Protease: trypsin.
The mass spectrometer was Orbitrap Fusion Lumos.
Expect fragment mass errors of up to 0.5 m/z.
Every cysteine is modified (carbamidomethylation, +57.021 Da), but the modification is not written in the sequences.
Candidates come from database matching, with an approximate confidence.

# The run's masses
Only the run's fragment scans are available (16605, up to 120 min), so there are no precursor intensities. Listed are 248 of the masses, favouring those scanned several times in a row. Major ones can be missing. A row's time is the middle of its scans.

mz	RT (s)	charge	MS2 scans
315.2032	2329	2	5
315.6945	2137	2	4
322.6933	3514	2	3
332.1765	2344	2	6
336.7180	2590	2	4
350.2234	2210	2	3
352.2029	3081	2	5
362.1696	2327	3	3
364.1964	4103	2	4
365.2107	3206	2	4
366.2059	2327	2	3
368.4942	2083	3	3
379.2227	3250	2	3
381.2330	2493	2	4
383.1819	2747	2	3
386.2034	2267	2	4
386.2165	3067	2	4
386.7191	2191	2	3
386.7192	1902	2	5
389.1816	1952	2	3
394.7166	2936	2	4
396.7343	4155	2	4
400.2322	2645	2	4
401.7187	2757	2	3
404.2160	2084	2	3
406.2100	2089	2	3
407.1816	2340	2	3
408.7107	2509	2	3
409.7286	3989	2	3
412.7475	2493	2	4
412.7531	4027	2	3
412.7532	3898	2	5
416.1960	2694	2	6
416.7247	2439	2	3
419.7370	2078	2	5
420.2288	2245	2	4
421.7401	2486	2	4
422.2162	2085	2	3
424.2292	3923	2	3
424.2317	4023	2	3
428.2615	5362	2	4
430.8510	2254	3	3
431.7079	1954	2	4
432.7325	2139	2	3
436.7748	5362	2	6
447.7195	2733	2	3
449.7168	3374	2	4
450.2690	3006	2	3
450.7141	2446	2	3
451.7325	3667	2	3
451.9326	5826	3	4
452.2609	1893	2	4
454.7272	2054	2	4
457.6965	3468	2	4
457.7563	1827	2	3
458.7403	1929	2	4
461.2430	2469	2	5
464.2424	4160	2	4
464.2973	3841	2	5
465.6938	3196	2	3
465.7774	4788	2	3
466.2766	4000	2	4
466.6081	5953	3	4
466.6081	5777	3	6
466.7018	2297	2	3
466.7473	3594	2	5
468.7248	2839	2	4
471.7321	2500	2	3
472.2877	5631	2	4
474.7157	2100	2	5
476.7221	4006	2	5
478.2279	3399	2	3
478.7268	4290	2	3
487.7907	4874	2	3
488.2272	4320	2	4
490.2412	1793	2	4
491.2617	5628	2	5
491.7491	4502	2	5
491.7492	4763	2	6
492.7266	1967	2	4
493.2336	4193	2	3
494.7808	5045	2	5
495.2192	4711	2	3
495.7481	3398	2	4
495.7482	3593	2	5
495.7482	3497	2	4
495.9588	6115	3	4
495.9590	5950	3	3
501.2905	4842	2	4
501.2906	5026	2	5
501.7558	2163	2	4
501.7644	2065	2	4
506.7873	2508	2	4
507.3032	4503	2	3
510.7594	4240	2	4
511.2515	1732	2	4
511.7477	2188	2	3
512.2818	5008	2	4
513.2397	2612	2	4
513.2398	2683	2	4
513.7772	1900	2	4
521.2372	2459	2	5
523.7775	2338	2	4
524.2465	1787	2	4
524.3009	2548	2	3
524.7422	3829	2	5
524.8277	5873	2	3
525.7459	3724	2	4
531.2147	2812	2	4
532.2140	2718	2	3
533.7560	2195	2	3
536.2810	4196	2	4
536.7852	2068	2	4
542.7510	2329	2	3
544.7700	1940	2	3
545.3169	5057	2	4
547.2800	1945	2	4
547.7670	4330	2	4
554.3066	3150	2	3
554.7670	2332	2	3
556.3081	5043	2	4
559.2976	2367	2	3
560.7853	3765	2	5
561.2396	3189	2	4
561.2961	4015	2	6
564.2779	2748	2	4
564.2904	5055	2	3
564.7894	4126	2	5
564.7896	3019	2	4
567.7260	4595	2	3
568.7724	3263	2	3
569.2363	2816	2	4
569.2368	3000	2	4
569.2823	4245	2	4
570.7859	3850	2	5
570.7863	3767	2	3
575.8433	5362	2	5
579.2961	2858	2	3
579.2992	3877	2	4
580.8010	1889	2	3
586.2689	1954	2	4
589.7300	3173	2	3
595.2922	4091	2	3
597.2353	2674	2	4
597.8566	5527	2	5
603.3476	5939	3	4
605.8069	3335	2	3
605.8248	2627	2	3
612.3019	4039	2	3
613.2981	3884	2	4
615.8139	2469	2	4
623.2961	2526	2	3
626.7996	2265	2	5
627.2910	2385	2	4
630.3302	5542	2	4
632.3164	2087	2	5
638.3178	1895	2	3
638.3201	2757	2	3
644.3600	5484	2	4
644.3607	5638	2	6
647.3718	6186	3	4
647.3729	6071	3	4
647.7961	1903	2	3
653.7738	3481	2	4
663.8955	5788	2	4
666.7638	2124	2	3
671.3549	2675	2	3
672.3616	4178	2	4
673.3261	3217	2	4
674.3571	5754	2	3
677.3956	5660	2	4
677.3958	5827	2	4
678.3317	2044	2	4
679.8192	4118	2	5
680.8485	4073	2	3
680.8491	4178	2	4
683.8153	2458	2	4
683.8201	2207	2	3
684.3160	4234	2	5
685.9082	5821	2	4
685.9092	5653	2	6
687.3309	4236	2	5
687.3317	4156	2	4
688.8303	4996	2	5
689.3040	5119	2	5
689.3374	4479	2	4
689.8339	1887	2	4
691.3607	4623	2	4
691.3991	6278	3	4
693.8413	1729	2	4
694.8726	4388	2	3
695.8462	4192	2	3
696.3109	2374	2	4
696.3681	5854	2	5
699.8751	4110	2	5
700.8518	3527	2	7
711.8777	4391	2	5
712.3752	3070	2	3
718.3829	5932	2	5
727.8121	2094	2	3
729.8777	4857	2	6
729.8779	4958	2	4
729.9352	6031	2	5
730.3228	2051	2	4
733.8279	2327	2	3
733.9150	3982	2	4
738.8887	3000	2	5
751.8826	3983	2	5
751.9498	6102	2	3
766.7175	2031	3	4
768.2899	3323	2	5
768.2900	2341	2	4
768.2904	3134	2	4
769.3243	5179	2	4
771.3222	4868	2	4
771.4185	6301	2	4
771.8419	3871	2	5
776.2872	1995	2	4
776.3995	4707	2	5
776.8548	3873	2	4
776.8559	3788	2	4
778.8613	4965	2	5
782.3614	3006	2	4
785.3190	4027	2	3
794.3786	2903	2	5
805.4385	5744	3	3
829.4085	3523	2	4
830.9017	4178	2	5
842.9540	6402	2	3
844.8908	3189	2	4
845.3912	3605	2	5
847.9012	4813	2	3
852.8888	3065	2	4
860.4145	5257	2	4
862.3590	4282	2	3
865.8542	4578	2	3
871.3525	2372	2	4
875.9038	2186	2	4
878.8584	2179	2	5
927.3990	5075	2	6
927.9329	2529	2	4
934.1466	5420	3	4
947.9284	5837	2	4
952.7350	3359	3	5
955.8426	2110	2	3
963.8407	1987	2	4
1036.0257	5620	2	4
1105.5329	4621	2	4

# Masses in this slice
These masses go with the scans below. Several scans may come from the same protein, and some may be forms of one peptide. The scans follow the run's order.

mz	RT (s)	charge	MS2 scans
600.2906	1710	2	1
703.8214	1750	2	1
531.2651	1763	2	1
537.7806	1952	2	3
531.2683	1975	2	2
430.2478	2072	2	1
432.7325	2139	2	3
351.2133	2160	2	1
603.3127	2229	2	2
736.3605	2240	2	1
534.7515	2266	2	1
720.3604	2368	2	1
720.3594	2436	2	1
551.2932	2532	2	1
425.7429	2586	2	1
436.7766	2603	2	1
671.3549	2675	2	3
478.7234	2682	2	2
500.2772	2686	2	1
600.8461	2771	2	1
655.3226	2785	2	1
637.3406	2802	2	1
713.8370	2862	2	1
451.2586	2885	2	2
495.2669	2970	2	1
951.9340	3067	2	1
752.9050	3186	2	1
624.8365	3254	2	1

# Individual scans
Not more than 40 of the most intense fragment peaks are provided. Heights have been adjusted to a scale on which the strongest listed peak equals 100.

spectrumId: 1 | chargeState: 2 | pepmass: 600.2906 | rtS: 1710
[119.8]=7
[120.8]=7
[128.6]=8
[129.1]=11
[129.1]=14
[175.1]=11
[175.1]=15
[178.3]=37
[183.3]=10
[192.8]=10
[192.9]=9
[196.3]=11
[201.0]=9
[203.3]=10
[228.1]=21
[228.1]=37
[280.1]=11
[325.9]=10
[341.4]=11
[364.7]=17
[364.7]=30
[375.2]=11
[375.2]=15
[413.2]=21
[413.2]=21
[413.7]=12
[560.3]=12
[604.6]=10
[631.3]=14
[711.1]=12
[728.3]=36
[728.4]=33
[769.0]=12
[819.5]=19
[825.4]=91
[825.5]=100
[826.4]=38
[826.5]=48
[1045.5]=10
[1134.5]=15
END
Marked peaks: 825.5 y(7); 826.4 y(7) isotope; 228.1 b(2); 728.3 y(6); 364.7 y(6)++; 413.2 y(7)++; 375.2 b(3); 175.1 y(1); 631.3 y(5)
Peptide matches:
1. INM(ox)PPPTEER: 85%
2. something else: 15%

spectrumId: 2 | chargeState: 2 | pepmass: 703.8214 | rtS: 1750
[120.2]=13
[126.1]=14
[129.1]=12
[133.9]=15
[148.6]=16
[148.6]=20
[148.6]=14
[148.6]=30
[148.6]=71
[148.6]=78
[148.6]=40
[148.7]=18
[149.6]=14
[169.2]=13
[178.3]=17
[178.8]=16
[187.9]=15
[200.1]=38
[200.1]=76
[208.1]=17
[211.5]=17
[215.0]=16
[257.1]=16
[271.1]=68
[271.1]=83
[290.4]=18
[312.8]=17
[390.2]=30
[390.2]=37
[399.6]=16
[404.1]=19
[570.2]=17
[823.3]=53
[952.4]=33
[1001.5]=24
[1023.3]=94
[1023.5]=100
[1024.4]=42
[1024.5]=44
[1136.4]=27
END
Marked peaks: 1023.5 y(10); 271.1 b(3); 200.1 b(2); 823.3 y(8); 1024.4 y(10) isotope; 390.2 y(4); 952.4 y(9); 1136.4 y(11)
Peptide matches:
1. AQAIAESCADSGAR: 90%

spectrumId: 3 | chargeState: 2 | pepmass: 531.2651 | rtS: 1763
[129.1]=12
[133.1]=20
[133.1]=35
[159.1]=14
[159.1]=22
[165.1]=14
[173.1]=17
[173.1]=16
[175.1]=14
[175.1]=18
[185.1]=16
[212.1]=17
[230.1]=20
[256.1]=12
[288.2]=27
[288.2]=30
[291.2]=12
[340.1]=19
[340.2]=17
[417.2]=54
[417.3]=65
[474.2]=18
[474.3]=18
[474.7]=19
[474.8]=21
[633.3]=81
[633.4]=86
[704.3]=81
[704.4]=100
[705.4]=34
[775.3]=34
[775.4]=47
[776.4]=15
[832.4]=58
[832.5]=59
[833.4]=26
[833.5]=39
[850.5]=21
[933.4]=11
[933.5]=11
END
Marked peaks: 704.4 y(6); 633.4 y(5); 417.3 y(3); 832.5 y(8); 775.4 y(7); 705.4 y(6) isotope; 288.2 y(2); 833.4 y(8) isotope; 230.1 b(3); 340.1 b(5)-H2O; 175.1 y(1); 212.1 b(3)-H2O; 776.4 y(7) isotope; 129.1 b(2); 933.4 y(9)
Peptide matches:
1. GATGAATDELR: 99%

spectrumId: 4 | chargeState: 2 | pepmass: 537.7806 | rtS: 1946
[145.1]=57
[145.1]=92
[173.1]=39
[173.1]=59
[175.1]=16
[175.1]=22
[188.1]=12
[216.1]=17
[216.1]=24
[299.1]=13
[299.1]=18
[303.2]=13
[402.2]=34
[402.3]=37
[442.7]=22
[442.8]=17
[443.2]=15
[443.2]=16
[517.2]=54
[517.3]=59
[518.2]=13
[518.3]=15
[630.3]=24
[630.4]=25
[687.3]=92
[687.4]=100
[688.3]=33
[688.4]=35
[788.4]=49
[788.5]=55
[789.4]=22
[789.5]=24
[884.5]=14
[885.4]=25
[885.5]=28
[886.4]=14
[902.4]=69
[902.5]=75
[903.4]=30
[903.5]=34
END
Marked peaks: 687.4 y(6); 145.1 a(2); 902.5 y(8); 173.1 b(2); 517.3 y(4); 788.5 y(7); 402.3 y(3); 688.3 y(6) isotope; 903.4 y(8) isotope; 885.5 y(8)-NH3; 630.4 y(5); 175.1 y(1); 789.4 y(7) isotope; 442.7 y(8)-H2O++; 884.5 y(8)-H2O; 886.4 y(8)-NH3 isotope; 518.2 y(4) isotope; 303.2 y(2)
Peptide matches:
1. TANTGIDVQR: 99%

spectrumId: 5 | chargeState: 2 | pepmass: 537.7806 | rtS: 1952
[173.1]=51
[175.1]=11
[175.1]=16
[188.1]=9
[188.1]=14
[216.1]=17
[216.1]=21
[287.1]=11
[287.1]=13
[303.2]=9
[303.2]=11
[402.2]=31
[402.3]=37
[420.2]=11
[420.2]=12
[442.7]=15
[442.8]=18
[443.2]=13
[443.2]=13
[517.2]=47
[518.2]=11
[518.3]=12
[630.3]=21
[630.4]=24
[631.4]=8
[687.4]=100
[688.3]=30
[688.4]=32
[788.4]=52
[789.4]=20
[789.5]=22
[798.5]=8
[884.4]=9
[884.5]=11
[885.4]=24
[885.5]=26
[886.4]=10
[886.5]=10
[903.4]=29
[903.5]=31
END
Same precursor as scan 4 and at about the same time. The peaks in common include that scan's b(2), y(1), y(2), y(3), y(4), y(5), y(6) and y(7).
Marked peaks: 687.4 y(6); 788.4 y(7); 173.1 b(2); 517.2 y(4); 402.3 y(3); 688.3 y(6) isotope; 630.4 y(5); 789.4 y(7) isotope; 175.1 y(1); 287.1 b(3); 303.2 y(2); 518.2 y(4) isotope; 884.5 y(8)-H2O; 631.4 y(5) isotope
Peptide matches:
1. TANTGIDVQR: 99%

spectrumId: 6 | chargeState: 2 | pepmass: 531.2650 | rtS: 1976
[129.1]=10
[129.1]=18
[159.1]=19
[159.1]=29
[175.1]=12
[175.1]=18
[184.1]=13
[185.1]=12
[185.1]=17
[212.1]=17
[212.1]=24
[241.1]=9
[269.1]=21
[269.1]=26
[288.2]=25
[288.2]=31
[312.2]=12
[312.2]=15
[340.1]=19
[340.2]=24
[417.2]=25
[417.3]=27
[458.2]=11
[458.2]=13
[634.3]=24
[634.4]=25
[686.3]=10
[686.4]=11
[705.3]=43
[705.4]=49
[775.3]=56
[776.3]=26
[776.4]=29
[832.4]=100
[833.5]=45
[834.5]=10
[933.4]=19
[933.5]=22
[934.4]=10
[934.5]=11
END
Same precursor as scan 3, but 4 min later. The peaks in common include that scan's b(2), y(1), y(2), y(3), y(7), y(8) and y(9).
Marked peaks: 832.4 y(8); 775.3 y(7); 833.5 y(8) isotope; 288.2 y(2); 417.3 y(3); 776.3 y(7) isotope; 269.1 b(4)-H2O; 340.2 b(5)-H2O; 212.1 b(3)-H2O; 933.5 y(9); 129.1 b(2); 175.1 y(1); 686.4 y(6)-H2O; 934.4 y(9) isotope
Peptide matches:
1. GATGAATDELR: 99%

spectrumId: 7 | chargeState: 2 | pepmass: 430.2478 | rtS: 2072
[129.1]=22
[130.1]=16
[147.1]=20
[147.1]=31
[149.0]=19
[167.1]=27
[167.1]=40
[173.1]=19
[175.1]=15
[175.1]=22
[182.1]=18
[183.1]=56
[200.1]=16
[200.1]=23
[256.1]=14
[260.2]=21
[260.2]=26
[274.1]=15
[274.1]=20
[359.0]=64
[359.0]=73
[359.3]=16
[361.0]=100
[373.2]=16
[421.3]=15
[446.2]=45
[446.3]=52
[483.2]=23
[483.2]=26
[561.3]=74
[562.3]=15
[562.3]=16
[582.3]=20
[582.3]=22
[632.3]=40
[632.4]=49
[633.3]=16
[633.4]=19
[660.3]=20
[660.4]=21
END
Marked peaks: 632.4 y(6); 147.1 y(1); 260.2 y(2); 483.2 b(5)-H2O; 200.1 a(2); 129.1 y(1)-H2O; 582.3 b(6)-H2O; 633.3 y(6) isotope; 359.3 y(3); 421.3 p-H2O++
Peptide matches:
1. QVGSEVLK: 90%

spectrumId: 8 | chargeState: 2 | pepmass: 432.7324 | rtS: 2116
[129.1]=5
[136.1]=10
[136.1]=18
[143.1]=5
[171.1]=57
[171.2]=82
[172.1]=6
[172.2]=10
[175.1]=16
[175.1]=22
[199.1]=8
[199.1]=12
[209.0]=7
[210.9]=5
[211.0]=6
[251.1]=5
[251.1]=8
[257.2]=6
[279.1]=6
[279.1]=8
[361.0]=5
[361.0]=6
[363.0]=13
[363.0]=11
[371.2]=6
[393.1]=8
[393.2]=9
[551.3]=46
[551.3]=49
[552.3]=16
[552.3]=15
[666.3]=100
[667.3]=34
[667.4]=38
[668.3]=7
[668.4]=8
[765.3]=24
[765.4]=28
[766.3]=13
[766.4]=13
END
Marked peaks: 666.3 y(5); 171.2 a(2); 551.3 y(4); 667.3 y(5) isotope; 765.4 y(6); 175.1 y(1); 136.1 imm. Y; 552.3 y(4) isotope; 766.3 y(6) isotope; 199.1 b(2); 371.2 y(3)-NH3; 257.2 y(2)-NH3
Peptide matches:
1. VVDYNVR: 98%

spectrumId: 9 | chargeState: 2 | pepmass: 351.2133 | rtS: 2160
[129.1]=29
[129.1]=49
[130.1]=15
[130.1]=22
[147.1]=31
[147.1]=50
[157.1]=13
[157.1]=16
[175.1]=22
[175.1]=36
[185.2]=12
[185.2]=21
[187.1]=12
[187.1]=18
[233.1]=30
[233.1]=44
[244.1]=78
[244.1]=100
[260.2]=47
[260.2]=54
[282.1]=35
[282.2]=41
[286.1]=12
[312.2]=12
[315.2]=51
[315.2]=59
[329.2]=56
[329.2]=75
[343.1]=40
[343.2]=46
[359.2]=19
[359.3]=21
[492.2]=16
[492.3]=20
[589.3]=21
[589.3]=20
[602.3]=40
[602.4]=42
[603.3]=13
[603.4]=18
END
Marked peaks: 260.2 y(2); 147.1 y(1); 129.1 a(2); 343.2 b(4); 602.4 y(6); 359.3 y(3); 157.1 b(2); 603.3 y(6) isotope
Peptide matches:
1. VGADVLK: 99%

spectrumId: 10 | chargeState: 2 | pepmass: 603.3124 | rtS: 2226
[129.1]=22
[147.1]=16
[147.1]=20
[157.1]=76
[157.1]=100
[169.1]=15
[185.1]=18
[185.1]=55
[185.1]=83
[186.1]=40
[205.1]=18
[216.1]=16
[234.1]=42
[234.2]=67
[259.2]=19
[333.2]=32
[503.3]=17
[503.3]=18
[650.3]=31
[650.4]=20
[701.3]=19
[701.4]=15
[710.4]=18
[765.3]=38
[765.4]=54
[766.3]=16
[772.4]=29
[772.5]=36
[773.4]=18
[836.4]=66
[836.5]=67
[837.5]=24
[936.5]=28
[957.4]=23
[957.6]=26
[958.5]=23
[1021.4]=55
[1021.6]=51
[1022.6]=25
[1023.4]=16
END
Marked peaks: 157.1 a(2); 185.1 b(2); 234.2 y(2); 836.5 y(8); 1021.4 y(10); 765.4 y(7); 333.2 y(3); 650.3 y(6); 837.5 y(8) isotope; 129.1 y(1)-H2O; 147.1 y(1); 503.3 y(5); 766.3 y(7) isotope; 216.1 y(2)-H2O
Peptide matches:
1. LAGQADM(ox)GLVSK: 99%

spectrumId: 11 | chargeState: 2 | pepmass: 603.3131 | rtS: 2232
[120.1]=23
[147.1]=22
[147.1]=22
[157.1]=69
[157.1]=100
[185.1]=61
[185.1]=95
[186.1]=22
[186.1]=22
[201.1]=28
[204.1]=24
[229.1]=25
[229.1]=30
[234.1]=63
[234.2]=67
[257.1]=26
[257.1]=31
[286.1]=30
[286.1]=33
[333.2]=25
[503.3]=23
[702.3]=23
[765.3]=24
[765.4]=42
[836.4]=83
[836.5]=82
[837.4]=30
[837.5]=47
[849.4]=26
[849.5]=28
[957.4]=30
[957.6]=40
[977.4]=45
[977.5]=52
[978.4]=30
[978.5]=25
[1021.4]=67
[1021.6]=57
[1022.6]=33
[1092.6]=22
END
Same precursor as scan 10 and at about the same time. The peaks in common include that scan's b(2), y(1), y(2), y(3), y(5), y(7), y(8) and y(10).
Marked peaks: 157.1 a(2); 185.1 b(2); 836.4 y(8); 1021.4 y(10); 234.2 y(2); 765.4 y(7); 333.2 y(3); 503.3 y(5); 1092.6 y(11); 147.1 y(1)
Peptide matches:
1. LAGQADM(ox)GLVSK: 99%

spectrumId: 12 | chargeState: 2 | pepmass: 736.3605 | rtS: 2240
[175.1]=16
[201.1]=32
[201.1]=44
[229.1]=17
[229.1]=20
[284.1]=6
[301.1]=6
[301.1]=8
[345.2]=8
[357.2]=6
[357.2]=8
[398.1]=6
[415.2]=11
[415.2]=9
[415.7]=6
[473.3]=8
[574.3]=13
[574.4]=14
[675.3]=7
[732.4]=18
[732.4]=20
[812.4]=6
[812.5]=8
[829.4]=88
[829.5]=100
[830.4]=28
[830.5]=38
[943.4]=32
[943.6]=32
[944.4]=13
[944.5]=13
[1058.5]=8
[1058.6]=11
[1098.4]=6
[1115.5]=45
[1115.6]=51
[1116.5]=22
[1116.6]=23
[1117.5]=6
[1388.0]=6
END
Marked peaks: 829.5 y(8); 1115.6 y(11); 201.1 a(2); 943.4 y(9); 830.4 y(8) isotope; 1116.5 y(11) isotope; 229.1 b(2); 732.4 y(7); 175.1 y(1); 574.4 y(5); 415.2 y(8)++; 1058.6 y(10); 357.2 b(3); 473.3 y(4); 812.5 y(8)-NH3; 345.2 y(3); 675.3 y(6); 1098.4 y(11)-NH3
Peptide matches:
1. DLQGDNPGTTQAVR: 99%

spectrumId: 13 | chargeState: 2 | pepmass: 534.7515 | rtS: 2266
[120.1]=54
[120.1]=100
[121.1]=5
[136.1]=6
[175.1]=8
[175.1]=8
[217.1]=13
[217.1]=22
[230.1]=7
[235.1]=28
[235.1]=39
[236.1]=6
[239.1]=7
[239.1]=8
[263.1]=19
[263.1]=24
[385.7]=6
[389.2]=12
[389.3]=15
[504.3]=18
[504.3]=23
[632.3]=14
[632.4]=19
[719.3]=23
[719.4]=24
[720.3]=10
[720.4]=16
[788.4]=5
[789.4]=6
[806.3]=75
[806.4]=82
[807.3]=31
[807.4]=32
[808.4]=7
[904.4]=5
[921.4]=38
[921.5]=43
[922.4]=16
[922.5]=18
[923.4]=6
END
Marked peaks: 806.4 y(7); 921.5 y(8); 235.1 a(2); 807.3 y(7) isotope; 263.1 b(2); 719.4 y(6); 504.3 y(4); 632.4 y(5); 922.4 y(8) isotope; 389.3 y(3); 720.3 y(6) isotope; 175.1 y(1); 789.4 y(7)-NH3; 788.4 y(7)-H2O; 904.4 y(8)-NH3
Peptide matches:
1. FDSSQDLTR: 99%

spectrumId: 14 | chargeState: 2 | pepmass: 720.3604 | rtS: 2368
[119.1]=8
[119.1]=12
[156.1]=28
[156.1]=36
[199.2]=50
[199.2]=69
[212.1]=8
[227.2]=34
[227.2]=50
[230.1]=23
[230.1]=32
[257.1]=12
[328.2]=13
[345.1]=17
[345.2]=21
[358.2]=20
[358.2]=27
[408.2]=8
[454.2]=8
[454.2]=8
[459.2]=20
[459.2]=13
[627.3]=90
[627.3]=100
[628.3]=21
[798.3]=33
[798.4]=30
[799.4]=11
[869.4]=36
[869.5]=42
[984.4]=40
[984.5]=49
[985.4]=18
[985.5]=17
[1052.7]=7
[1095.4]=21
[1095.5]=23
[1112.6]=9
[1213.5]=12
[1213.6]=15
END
Marked peaks: 627.3 y(6); 199.2 a(2); 227.2 b(2); 984.5 y(10); 869.5 y(9); 156.1 y(1); 798.3 y(8); 358.2 y(3); 1095.5 y(11)-NH3; 628.3 y(6) isotope; 459.2 y(4); 985.4 y(10) isotope; 1213.6 y(12); 328.2 b(3); 257.1 y(2); 1112.6 y(11)
Peptide matches:
1. LLTQDAGNPATTTH: 99%

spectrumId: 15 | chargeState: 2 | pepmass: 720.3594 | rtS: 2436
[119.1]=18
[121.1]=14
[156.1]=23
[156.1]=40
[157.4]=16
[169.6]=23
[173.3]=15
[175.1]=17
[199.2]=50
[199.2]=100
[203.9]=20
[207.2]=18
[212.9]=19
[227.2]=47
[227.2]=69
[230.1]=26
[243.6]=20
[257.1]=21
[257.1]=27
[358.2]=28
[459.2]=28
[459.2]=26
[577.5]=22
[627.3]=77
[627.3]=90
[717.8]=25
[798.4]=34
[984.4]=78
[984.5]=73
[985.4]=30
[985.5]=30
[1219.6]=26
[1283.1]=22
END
The same precursor as scan 14. The peaks in common include scan 14's b(2), y(1), y(2), y(3), y(4), y(6), y(8) and y(10).
Marked peaks: 199.2 a(2); 627.3 y(6); 984.4 y(10); 227.2 b(2); 156.1 y(1); 798.4 y(8); 358.2 y(3); 459.2 y(4); 257.1 y(2)
Peptide matches:
1. LLTQDAGNPATTTH: 99%

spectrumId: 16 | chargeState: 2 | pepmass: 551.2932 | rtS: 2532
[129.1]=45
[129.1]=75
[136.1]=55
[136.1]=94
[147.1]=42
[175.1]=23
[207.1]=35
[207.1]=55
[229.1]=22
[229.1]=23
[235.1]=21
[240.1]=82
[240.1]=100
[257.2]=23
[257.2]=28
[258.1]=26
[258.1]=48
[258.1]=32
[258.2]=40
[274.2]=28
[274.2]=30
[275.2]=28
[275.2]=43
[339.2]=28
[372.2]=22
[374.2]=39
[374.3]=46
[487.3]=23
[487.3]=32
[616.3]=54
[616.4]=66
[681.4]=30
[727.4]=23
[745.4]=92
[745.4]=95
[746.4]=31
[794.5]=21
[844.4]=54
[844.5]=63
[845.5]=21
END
Marked peaks: 240.1 b(2)-H2O; 745.4 y(6); 129.1 y(1)-H2O; 616.4 y(5); 844.5 y(7); 258.1 b(2); 374.3 y(3); 275.2 y(2); 147.1 y(1); 487.3 y(4); 746.4 y(6) isotope; 339.2 b(3)-H2O; 257.2 y(2)-H2O; 727.4 y(6)-H2O; 845.5 y(7) isotope
Peptide matches:
1. EQVEELVQK: 99%

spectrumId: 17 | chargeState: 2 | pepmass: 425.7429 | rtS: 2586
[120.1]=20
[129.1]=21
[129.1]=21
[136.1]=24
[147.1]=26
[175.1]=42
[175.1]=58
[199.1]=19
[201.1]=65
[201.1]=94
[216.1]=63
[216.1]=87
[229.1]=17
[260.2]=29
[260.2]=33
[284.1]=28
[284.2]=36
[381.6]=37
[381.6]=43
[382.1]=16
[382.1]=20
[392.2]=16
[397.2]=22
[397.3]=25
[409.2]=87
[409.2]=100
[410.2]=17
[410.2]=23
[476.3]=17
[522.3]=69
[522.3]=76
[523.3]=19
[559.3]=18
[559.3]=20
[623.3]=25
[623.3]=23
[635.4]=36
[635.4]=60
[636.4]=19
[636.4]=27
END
Marked peaks: 409.2 y(3); 216.1 b(2); 522.3 y(4); 635.4 y(5); 175.1 y(1); 136.1 imm. Y; 523.3 y(4) isotope; 636.4 y(5) isotope; 199.1 b(2)-NH3; 410.2 y(3) isotope; 229.1 y(2)-NH3; 392.2 y(3)-NH3
Peptide matches:
1. TNLIYAR: 98%

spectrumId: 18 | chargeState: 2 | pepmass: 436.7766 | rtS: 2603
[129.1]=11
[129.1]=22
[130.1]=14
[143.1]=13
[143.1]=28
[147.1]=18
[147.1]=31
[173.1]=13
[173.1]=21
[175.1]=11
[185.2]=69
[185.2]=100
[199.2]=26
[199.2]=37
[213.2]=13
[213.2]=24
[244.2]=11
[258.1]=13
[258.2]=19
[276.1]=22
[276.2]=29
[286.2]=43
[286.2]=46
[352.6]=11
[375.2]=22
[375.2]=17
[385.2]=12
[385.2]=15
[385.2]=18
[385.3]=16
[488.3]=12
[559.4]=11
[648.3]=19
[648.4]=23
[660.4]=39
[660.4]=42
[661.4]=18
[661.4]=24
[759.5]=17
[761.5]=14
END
Marked peaks: 185.2 a(2); 286.2 a(3); 660.4 y(6); 147.1 y(1); 276.2 y(2); 213.2 b(2); 129.1 y(1)-H2O; 375.2 y(3); 258.2 y(2)-H2O; 385.2 b(4); 661.4 y(6) isotope; 759.5 y(7); 488.3 y(4); 559.4 y(5)
Peptide matches:
1. IVTALVEK: 50%
2. LVTALVEK: 50%
From: Indoleamine 2,3-dioxygenase 2 (IDO2, Q6ZQW0)

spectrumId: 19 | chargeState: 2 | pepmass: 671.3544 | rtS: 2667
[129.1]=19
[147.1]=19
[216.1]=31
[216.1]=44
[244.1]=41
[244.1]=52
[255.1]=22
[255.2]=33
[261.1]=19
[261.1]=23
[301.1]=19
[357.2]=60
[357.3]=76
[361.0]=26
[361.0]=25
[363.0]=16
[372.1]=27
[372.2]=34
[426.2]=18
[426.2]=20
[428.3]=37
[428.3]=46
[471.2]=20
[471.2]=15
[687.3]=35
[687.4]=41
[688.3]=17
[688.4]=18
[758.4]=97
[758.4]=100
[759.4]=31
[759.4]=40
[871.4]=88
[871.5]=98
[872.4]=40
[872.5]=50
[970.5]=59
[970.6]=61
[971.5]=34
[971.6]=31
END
Marked peaks: 758.4 y(8); 871.5 y(9); 357.3 y(3); 970.6 y(10); 244.1 b(3); 428.3 y(4); 216.1 a(3); 687.4 y(7); 872.4 y(9) isotope; 372.2 b(4); 971.5 y(10) isotope; 759.4 y(8) isotope; 471.2 b(5); 129.1 b(2); 147.1 y(1); 688.3 y(7) isotope
Peptide matches:
1. AGDQVIAGSDAPIK: 99%

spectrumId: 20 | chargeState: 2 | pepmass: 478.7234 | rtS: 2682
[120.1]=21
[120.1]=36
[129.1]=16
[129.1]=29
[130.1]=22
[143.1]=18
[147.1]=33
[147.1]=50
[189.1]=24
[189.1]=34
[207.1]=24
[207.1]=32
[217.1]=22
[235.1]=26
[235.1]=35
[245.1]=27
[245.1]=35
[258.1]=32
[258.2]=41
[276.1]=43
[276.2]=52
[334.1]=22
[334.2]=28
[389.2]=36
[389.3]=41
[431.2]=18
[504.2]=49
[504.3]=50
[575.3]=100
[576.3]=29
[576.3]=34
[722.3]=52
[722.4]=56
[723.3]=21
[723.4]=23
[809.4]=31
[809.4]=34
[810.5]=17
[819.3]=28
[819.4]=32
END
Marked peaks: 575.3 y(5); 722.4 y(6); 276.2 y(2); 504.3 y(4); 147.1 y(1); 389.3 y(3); 235.1 b(2); 809.4 y(7); 207.1 a(2); 129.1 y(1)-H2O; 576.3 y(5) isotope; 217.1 b(2)-H2O; 723.3 y(6) isotope; 810.5 y(7) isotope
Peptide matches:
1. M(ox)SFADIEK: 99%

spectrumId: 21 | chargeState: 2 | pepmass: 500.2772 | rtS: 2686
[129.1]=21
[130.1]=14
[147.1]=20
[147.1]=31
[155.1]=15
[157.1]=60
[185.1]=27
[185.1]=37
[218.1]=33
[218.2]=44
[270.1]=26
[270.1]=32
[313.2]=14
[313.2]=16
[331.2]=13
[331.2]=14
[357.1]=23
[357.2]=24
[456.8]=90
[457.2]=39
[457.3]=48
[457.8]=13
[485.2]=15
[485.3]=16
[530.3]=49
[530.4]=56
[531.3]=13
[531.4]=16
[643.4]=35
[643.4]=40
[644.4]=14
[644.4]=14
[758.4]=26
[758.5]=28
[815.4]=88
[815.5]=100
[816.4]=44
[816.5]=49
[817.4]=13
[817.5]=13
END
Marked peaks: 815.5 y(9); 456.8 y(10)++; 157.1 a(2); 530.4 y(6); 816.4 y(9) isotope; 218.2 y(2); 643.4 y(7); 185.1 b(2); 147.1 y(1); 758.5 y(8); 357.2 b(4); 129.1 y(1)-H2O; 313.2 y(3)-H2O; 331.2 y(3); 644.4 y(7) isotope; 531.3 y(6) isotope
Peptide matches:
1. SPGDLGAAIAK: 99%

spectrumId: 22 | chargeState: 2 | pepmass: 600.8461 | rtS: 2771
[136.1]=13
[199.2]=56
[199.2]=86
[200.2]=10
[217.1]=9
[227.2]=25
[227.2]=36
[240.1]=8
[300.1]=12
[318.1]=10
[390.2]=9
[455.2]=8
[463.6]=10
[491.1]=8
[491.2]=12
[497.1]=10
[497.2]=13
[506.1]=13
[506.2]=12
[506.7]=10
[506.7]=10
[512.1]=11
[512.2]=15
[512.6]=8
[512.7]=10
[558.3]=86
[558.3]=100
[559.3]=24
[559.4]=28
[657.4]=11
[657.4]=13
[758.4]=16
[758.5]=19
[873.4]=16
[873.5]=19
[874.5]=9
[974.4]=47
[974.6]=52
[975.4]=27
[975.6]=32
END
Marked peaks: 558.3 y(6); 199.2 a(2); 974.6 y(10); 227.2 b(2); 975.4 y(10) isotope; 559.3 y(6) isotope; 873.5 y(9); 758.5 y(8); 657.4 y(7); 300.1 a(3); 874.5 y(9) isotope; 390.2 y(4)
Peptide matches:
1. LLTDTVPAATAK: 99%

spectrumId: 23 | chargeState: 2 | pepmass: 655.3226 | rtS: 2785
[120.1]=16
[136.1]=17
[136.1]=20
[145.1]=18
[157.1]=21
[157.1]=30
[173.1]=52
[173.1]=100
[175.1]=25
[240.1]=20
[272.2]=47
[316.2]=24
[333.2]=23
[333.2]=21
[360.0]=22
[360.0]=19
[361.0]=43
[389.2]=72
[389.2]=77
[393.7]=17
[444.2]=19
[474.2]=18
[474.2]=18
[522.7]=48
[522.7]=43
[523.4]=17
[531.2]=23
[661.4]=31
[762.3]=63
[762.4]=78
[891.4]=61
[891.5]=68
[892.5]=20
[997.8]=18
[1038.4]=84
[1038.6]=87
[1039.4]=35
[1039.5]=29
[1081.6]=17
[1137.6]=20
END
Marked peaks: 173.1 b(2); 1038.6 y(10); 762.4 y(8); 891.5 y(9); 272.2 b(3); 1039.4 y(10) isotope; 661.4 y(7); 157.1 y(1)-H2O; 175.1 y(1); 316.2 y(3)-NH3; 531.2 b(5)-NH3; 333.2 y(3); 892.5 y(9) isotope; 1137.6 y(11); 145.1 a(2); 120.1 imm. F
Peptide matches:
1. TAVFETGGVDASR: 99%

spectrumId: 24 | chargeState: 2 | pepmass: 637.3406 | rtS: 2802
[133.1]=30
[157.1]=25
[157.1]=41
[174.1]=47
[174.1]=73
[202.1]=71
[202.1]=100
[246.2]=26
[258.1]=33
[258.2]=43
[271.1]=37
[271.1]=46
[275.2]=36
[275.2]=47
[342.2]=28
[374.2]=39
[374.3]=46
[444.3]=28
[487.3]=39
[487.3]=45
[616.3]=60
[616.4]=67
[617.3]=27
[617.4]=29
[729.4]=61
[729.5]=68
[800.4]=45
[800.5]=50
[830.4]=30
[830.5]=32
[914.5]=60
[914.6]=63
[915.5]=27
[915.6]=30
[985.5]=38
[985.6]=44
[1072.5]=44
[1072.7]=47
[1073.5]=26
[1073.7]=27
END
Marked peaks: 202.1 b(2); 174.1 a(2); 729.5 y(6); 616.4 y(5); 914.6 y(8); 800.5 y(7); 275.2 y(2); 1072.7 y(10); 271.1 b(3)-H2O; 374.3 y(3); 487.3 y(4); 985.6 y(9); 342.2 b(4)-H2O; 915.5 y(8) isotope; 617.3 y(5) isotope; 1073.5 y(10) isotope
Peptide matches:
1. NSSANAIELVQK: 99%

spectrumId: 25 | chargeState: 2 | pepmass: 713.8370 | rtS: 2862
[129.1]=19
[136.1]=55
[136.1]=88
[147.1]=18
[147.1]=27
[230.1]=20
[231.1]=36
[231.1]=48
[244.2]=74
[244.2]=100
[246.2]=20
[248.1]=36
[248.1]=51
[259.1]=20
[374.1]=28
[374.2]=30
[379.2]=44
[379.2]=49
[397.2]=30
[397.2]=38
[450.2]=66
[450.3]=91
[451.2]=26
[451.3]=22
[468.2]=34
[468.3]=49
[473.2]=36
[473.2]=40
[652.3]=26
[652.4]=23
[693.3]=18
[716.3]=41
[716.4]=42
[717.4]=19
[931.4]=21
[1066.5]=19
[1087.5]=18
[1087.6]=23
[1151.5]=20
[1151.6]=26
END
Marked peaks: 244.2 y(2); 136.1 imm. Y; 248.1 a(2); 468.3 a(4); 716.4 y(6); 147.1 y(1); 1151.6 y(10); 931.4 y(8); 259.1 b(2)-NH3; 717.4 y(6) isotope; 129.1 y(1)-H2O; 1066.5 b(9)-H2O; 693.3 b(6)-H2O
Peptide matches:
1. QFGYTNPM(ox)EVPK: 90%

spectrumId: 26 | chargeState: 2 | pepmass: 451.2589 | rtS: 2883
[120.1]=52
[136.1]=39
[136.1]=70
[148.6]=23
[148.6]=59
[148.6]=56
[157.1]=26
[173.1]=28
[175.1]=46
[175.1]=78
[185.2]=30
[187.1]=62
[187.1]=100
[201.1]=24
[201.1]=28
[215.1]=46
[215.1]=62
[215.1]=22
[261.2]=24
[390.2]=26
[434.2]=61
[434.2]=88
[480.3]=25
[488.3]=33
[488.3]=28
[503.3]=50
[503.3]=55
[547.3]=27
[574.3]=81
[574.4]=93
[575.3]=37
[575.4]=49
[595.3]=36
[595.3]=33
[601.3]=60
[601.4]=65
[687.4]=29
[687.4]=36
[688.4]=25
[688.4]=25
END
Marked peaks: 187.1 a(2); 574.4 y(6); 175.1 y(1); 215.1 b(2); 503.3 y(5); 575.3 y(6) isotope; 687.4 y(7); 157.1 y(1)-H2O; 390.2 y(4)
Peptide matches:
1. DVIAISAGR: 99%

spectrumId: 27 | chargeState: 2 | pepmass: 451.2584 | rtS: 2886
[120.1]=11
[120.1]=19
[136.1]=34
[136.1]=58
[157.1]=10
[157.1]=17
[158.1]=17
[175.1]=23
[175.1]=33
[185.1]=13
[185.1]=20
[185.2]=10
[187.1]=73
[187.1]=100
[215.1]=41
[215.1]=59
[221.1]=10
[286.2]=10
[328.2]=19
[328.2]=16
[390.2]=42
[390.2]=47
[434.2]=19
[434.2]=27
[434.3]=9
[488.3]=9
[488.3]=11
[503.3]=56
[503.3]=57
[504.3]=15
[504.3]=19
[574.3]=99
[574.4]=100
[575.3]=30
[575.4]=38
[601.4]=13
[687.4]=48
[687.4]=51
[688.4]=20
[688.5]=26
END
The same precursor as scan 26 and at about the same time. Shared peaks include that scan's b(2), y(1), y(4), y(5), y(6) and y(7).
Marked peaks: 574.4 y(6); 187.1 a(2); 215.1 b(2); 503.3 y(5); 687.4 y(7); 390.2 y(4); 175.1 y(1); 575.3 y(6) isotope; 688.4 y(7) isotope; 328.2 b(3); 157.1 y(1)-H2O; 504.3 y(5) isotope; 286.2 y(3)-NH3
Peptide matches:
1. DVIAISAGR: 99%

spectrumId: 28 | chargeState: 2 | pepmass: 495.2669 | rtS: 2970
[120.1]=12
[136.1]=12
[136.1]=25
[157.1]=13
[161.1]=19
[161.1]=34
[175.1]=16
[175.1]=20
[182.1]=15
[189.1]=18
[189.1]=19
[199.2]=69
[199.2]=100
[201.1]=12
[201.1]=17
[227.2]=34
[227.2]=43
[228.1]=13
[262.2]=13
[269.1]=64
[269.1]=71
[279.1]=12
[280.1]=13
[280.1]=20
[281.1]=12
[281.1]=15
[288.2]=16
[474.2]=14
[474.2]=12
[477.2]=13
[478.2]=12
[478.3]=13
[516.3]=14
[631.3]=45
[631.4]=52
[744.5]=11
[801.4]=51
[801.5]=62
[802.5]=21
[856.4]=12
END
Marked peaks: 801.5 y(7); 631.4 y(5); 161.1 a(2); 802.5 y(7) isotope; 175.1 y(1); 189.1 b(2); 288.2 y(2); 516.3 y(4); 474.2 b(5); 157.1 y(1)-H2O; 744.5 y(6)
Peptide matches:
1. TSGIDVELR: 99%

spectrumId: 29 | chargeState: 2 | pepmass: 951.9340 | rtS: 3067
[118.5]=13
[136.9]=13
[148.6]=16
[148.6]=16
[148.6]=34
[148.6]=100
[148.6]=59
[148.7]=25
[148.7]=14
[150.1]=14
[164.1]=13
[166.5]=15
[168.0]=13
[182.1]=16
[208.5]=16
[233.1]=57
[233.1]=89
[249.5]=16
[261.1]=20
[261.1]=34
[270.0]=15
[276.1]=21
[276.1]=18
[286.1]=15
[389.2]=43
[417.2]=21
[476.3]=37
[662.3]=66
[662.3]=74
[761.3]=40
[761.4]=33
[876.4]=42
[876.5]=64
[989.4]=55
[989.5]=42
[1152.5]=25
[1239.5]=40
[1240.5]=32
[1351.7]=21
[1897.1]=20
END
Marked peaks: 233.1 a(2); 662.3 y(7); 876.5 y(9); 989.4 y(10); 389.2 b(3); 761.3 y(8); 1239.5 y(12); 476.3 y(5); 261.1 b(2); 1240.5 y(12) isotope; 1152.5 y(11)
Peptide matches:
1. M(ox)IQM(ox)QSYLDVADNSGAK: 99%

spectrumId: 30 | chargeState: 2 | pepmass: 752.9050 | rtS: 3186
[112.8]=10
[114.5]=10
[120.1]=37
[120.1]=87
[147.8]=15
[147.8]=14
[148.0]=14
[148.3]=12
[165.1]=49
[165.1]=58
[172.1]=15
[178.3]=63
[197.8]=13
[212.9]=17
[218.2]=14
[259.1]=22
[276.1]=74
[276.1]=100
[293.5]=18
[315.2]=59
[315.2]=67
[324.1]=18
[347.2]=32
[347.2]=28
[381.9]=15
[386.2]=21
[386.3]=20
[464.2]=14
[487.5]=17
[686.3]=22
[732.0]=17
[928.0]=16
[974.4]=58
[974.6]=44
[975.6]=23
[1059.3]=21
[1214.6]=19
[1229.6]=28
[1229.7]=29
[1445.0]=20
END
Marked peaks: 276.1 b(2); 315.2 y(3); 974.4 y(10); 347.2 b(3); 1229.7 y(13); 259.1 b(2)-NH3; 386.2 y(4); 218.2 y(2)
Peptide matches:
1. FQAALASDTITAPAK: 99%

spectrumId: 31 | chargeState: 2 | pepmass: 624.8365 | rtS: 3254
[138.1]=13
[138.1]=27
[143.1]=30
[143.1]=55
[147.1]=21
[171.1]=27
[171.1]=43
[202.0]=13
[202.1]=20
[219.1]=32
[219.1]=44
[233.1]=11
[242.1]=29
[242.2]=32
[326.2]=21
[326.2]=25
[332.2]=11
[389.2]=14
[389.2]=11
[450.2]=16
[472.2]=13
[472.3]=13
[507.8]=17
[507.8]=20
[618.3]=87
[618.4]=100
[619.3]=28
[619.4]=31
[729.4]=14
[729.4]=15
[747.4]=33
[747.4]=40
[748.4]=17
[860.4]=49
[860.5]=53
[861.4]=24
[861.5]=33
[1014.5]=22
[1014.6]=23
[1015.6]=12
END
Marked peaks: 618.4 y(6); 143.1 a(2); 860.5 y(8); 171.1 b(2); 747.4 y(7); 242.2 b(3); 619.3 y(6) isotope; 861.4 y(8) isotope; 147.1 y(1); 748.4 y(7) isotope; 450.2 y(4); 729.4 y(7)-H2O; 389.2 b(4)
Peptide matches:
1. AVAM(ox)IEPAGFVK: 99%

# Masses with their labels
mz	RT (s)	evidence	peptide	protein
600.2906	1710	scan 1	INM(ox)PPPTEER	-
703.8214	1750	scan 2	AQAIAESCADSGAR	-
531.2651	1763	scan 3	GATGAATDELR	-
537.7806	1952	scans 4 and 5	TANTGIDVQR	-
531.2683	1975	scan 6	GATGAATDELR	-
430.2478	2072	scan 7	QVGSEVLK	-
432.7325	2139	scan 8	VVDYNVR	-
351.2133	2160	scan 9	VGADVLK	-
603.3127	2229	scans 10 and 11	LAGQADM(ox)GLVSK	-
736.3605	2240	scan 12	DLQGDNPGTTQAVR	-
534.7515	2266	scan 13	FDSSQDLTR	-
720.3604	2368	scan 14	LLTQDAGNPATTTH	-
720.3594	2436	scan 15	LLTQDAGNPATTTH	-
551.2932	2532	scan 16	EQVEELVQK	-
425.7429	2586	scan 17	TNLIYAR	-
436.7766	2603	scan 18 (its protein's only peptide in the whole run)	IVTALVEK (I or L uncertain)	IDO2 (rests on one peptide)
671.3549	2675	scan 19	AGDQVIAGSDAPIK	-
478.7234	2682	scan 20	M(ox)SFADIEK	-
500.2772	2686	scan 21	SPGDLGAAIAK	-
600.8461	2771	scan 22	LLTDTVPAATAK	-
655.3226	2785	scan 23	TAVFETGGVDASR	-
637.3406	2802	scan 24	NSSANAIELVQK	-
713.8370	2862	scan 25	QFGYTNPM(ox)EVPK	-
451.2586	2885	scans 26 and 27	DVIAISAGR	-
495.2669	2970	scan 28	TSGIDVELR	-
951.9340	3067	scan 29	M(ox)IQM(ox)QSYLDVADNSGAK	-
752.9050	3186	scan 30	FQAALASDTITAPAK	-
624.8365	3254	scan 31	AVAM(ox)IEPAGFVK	-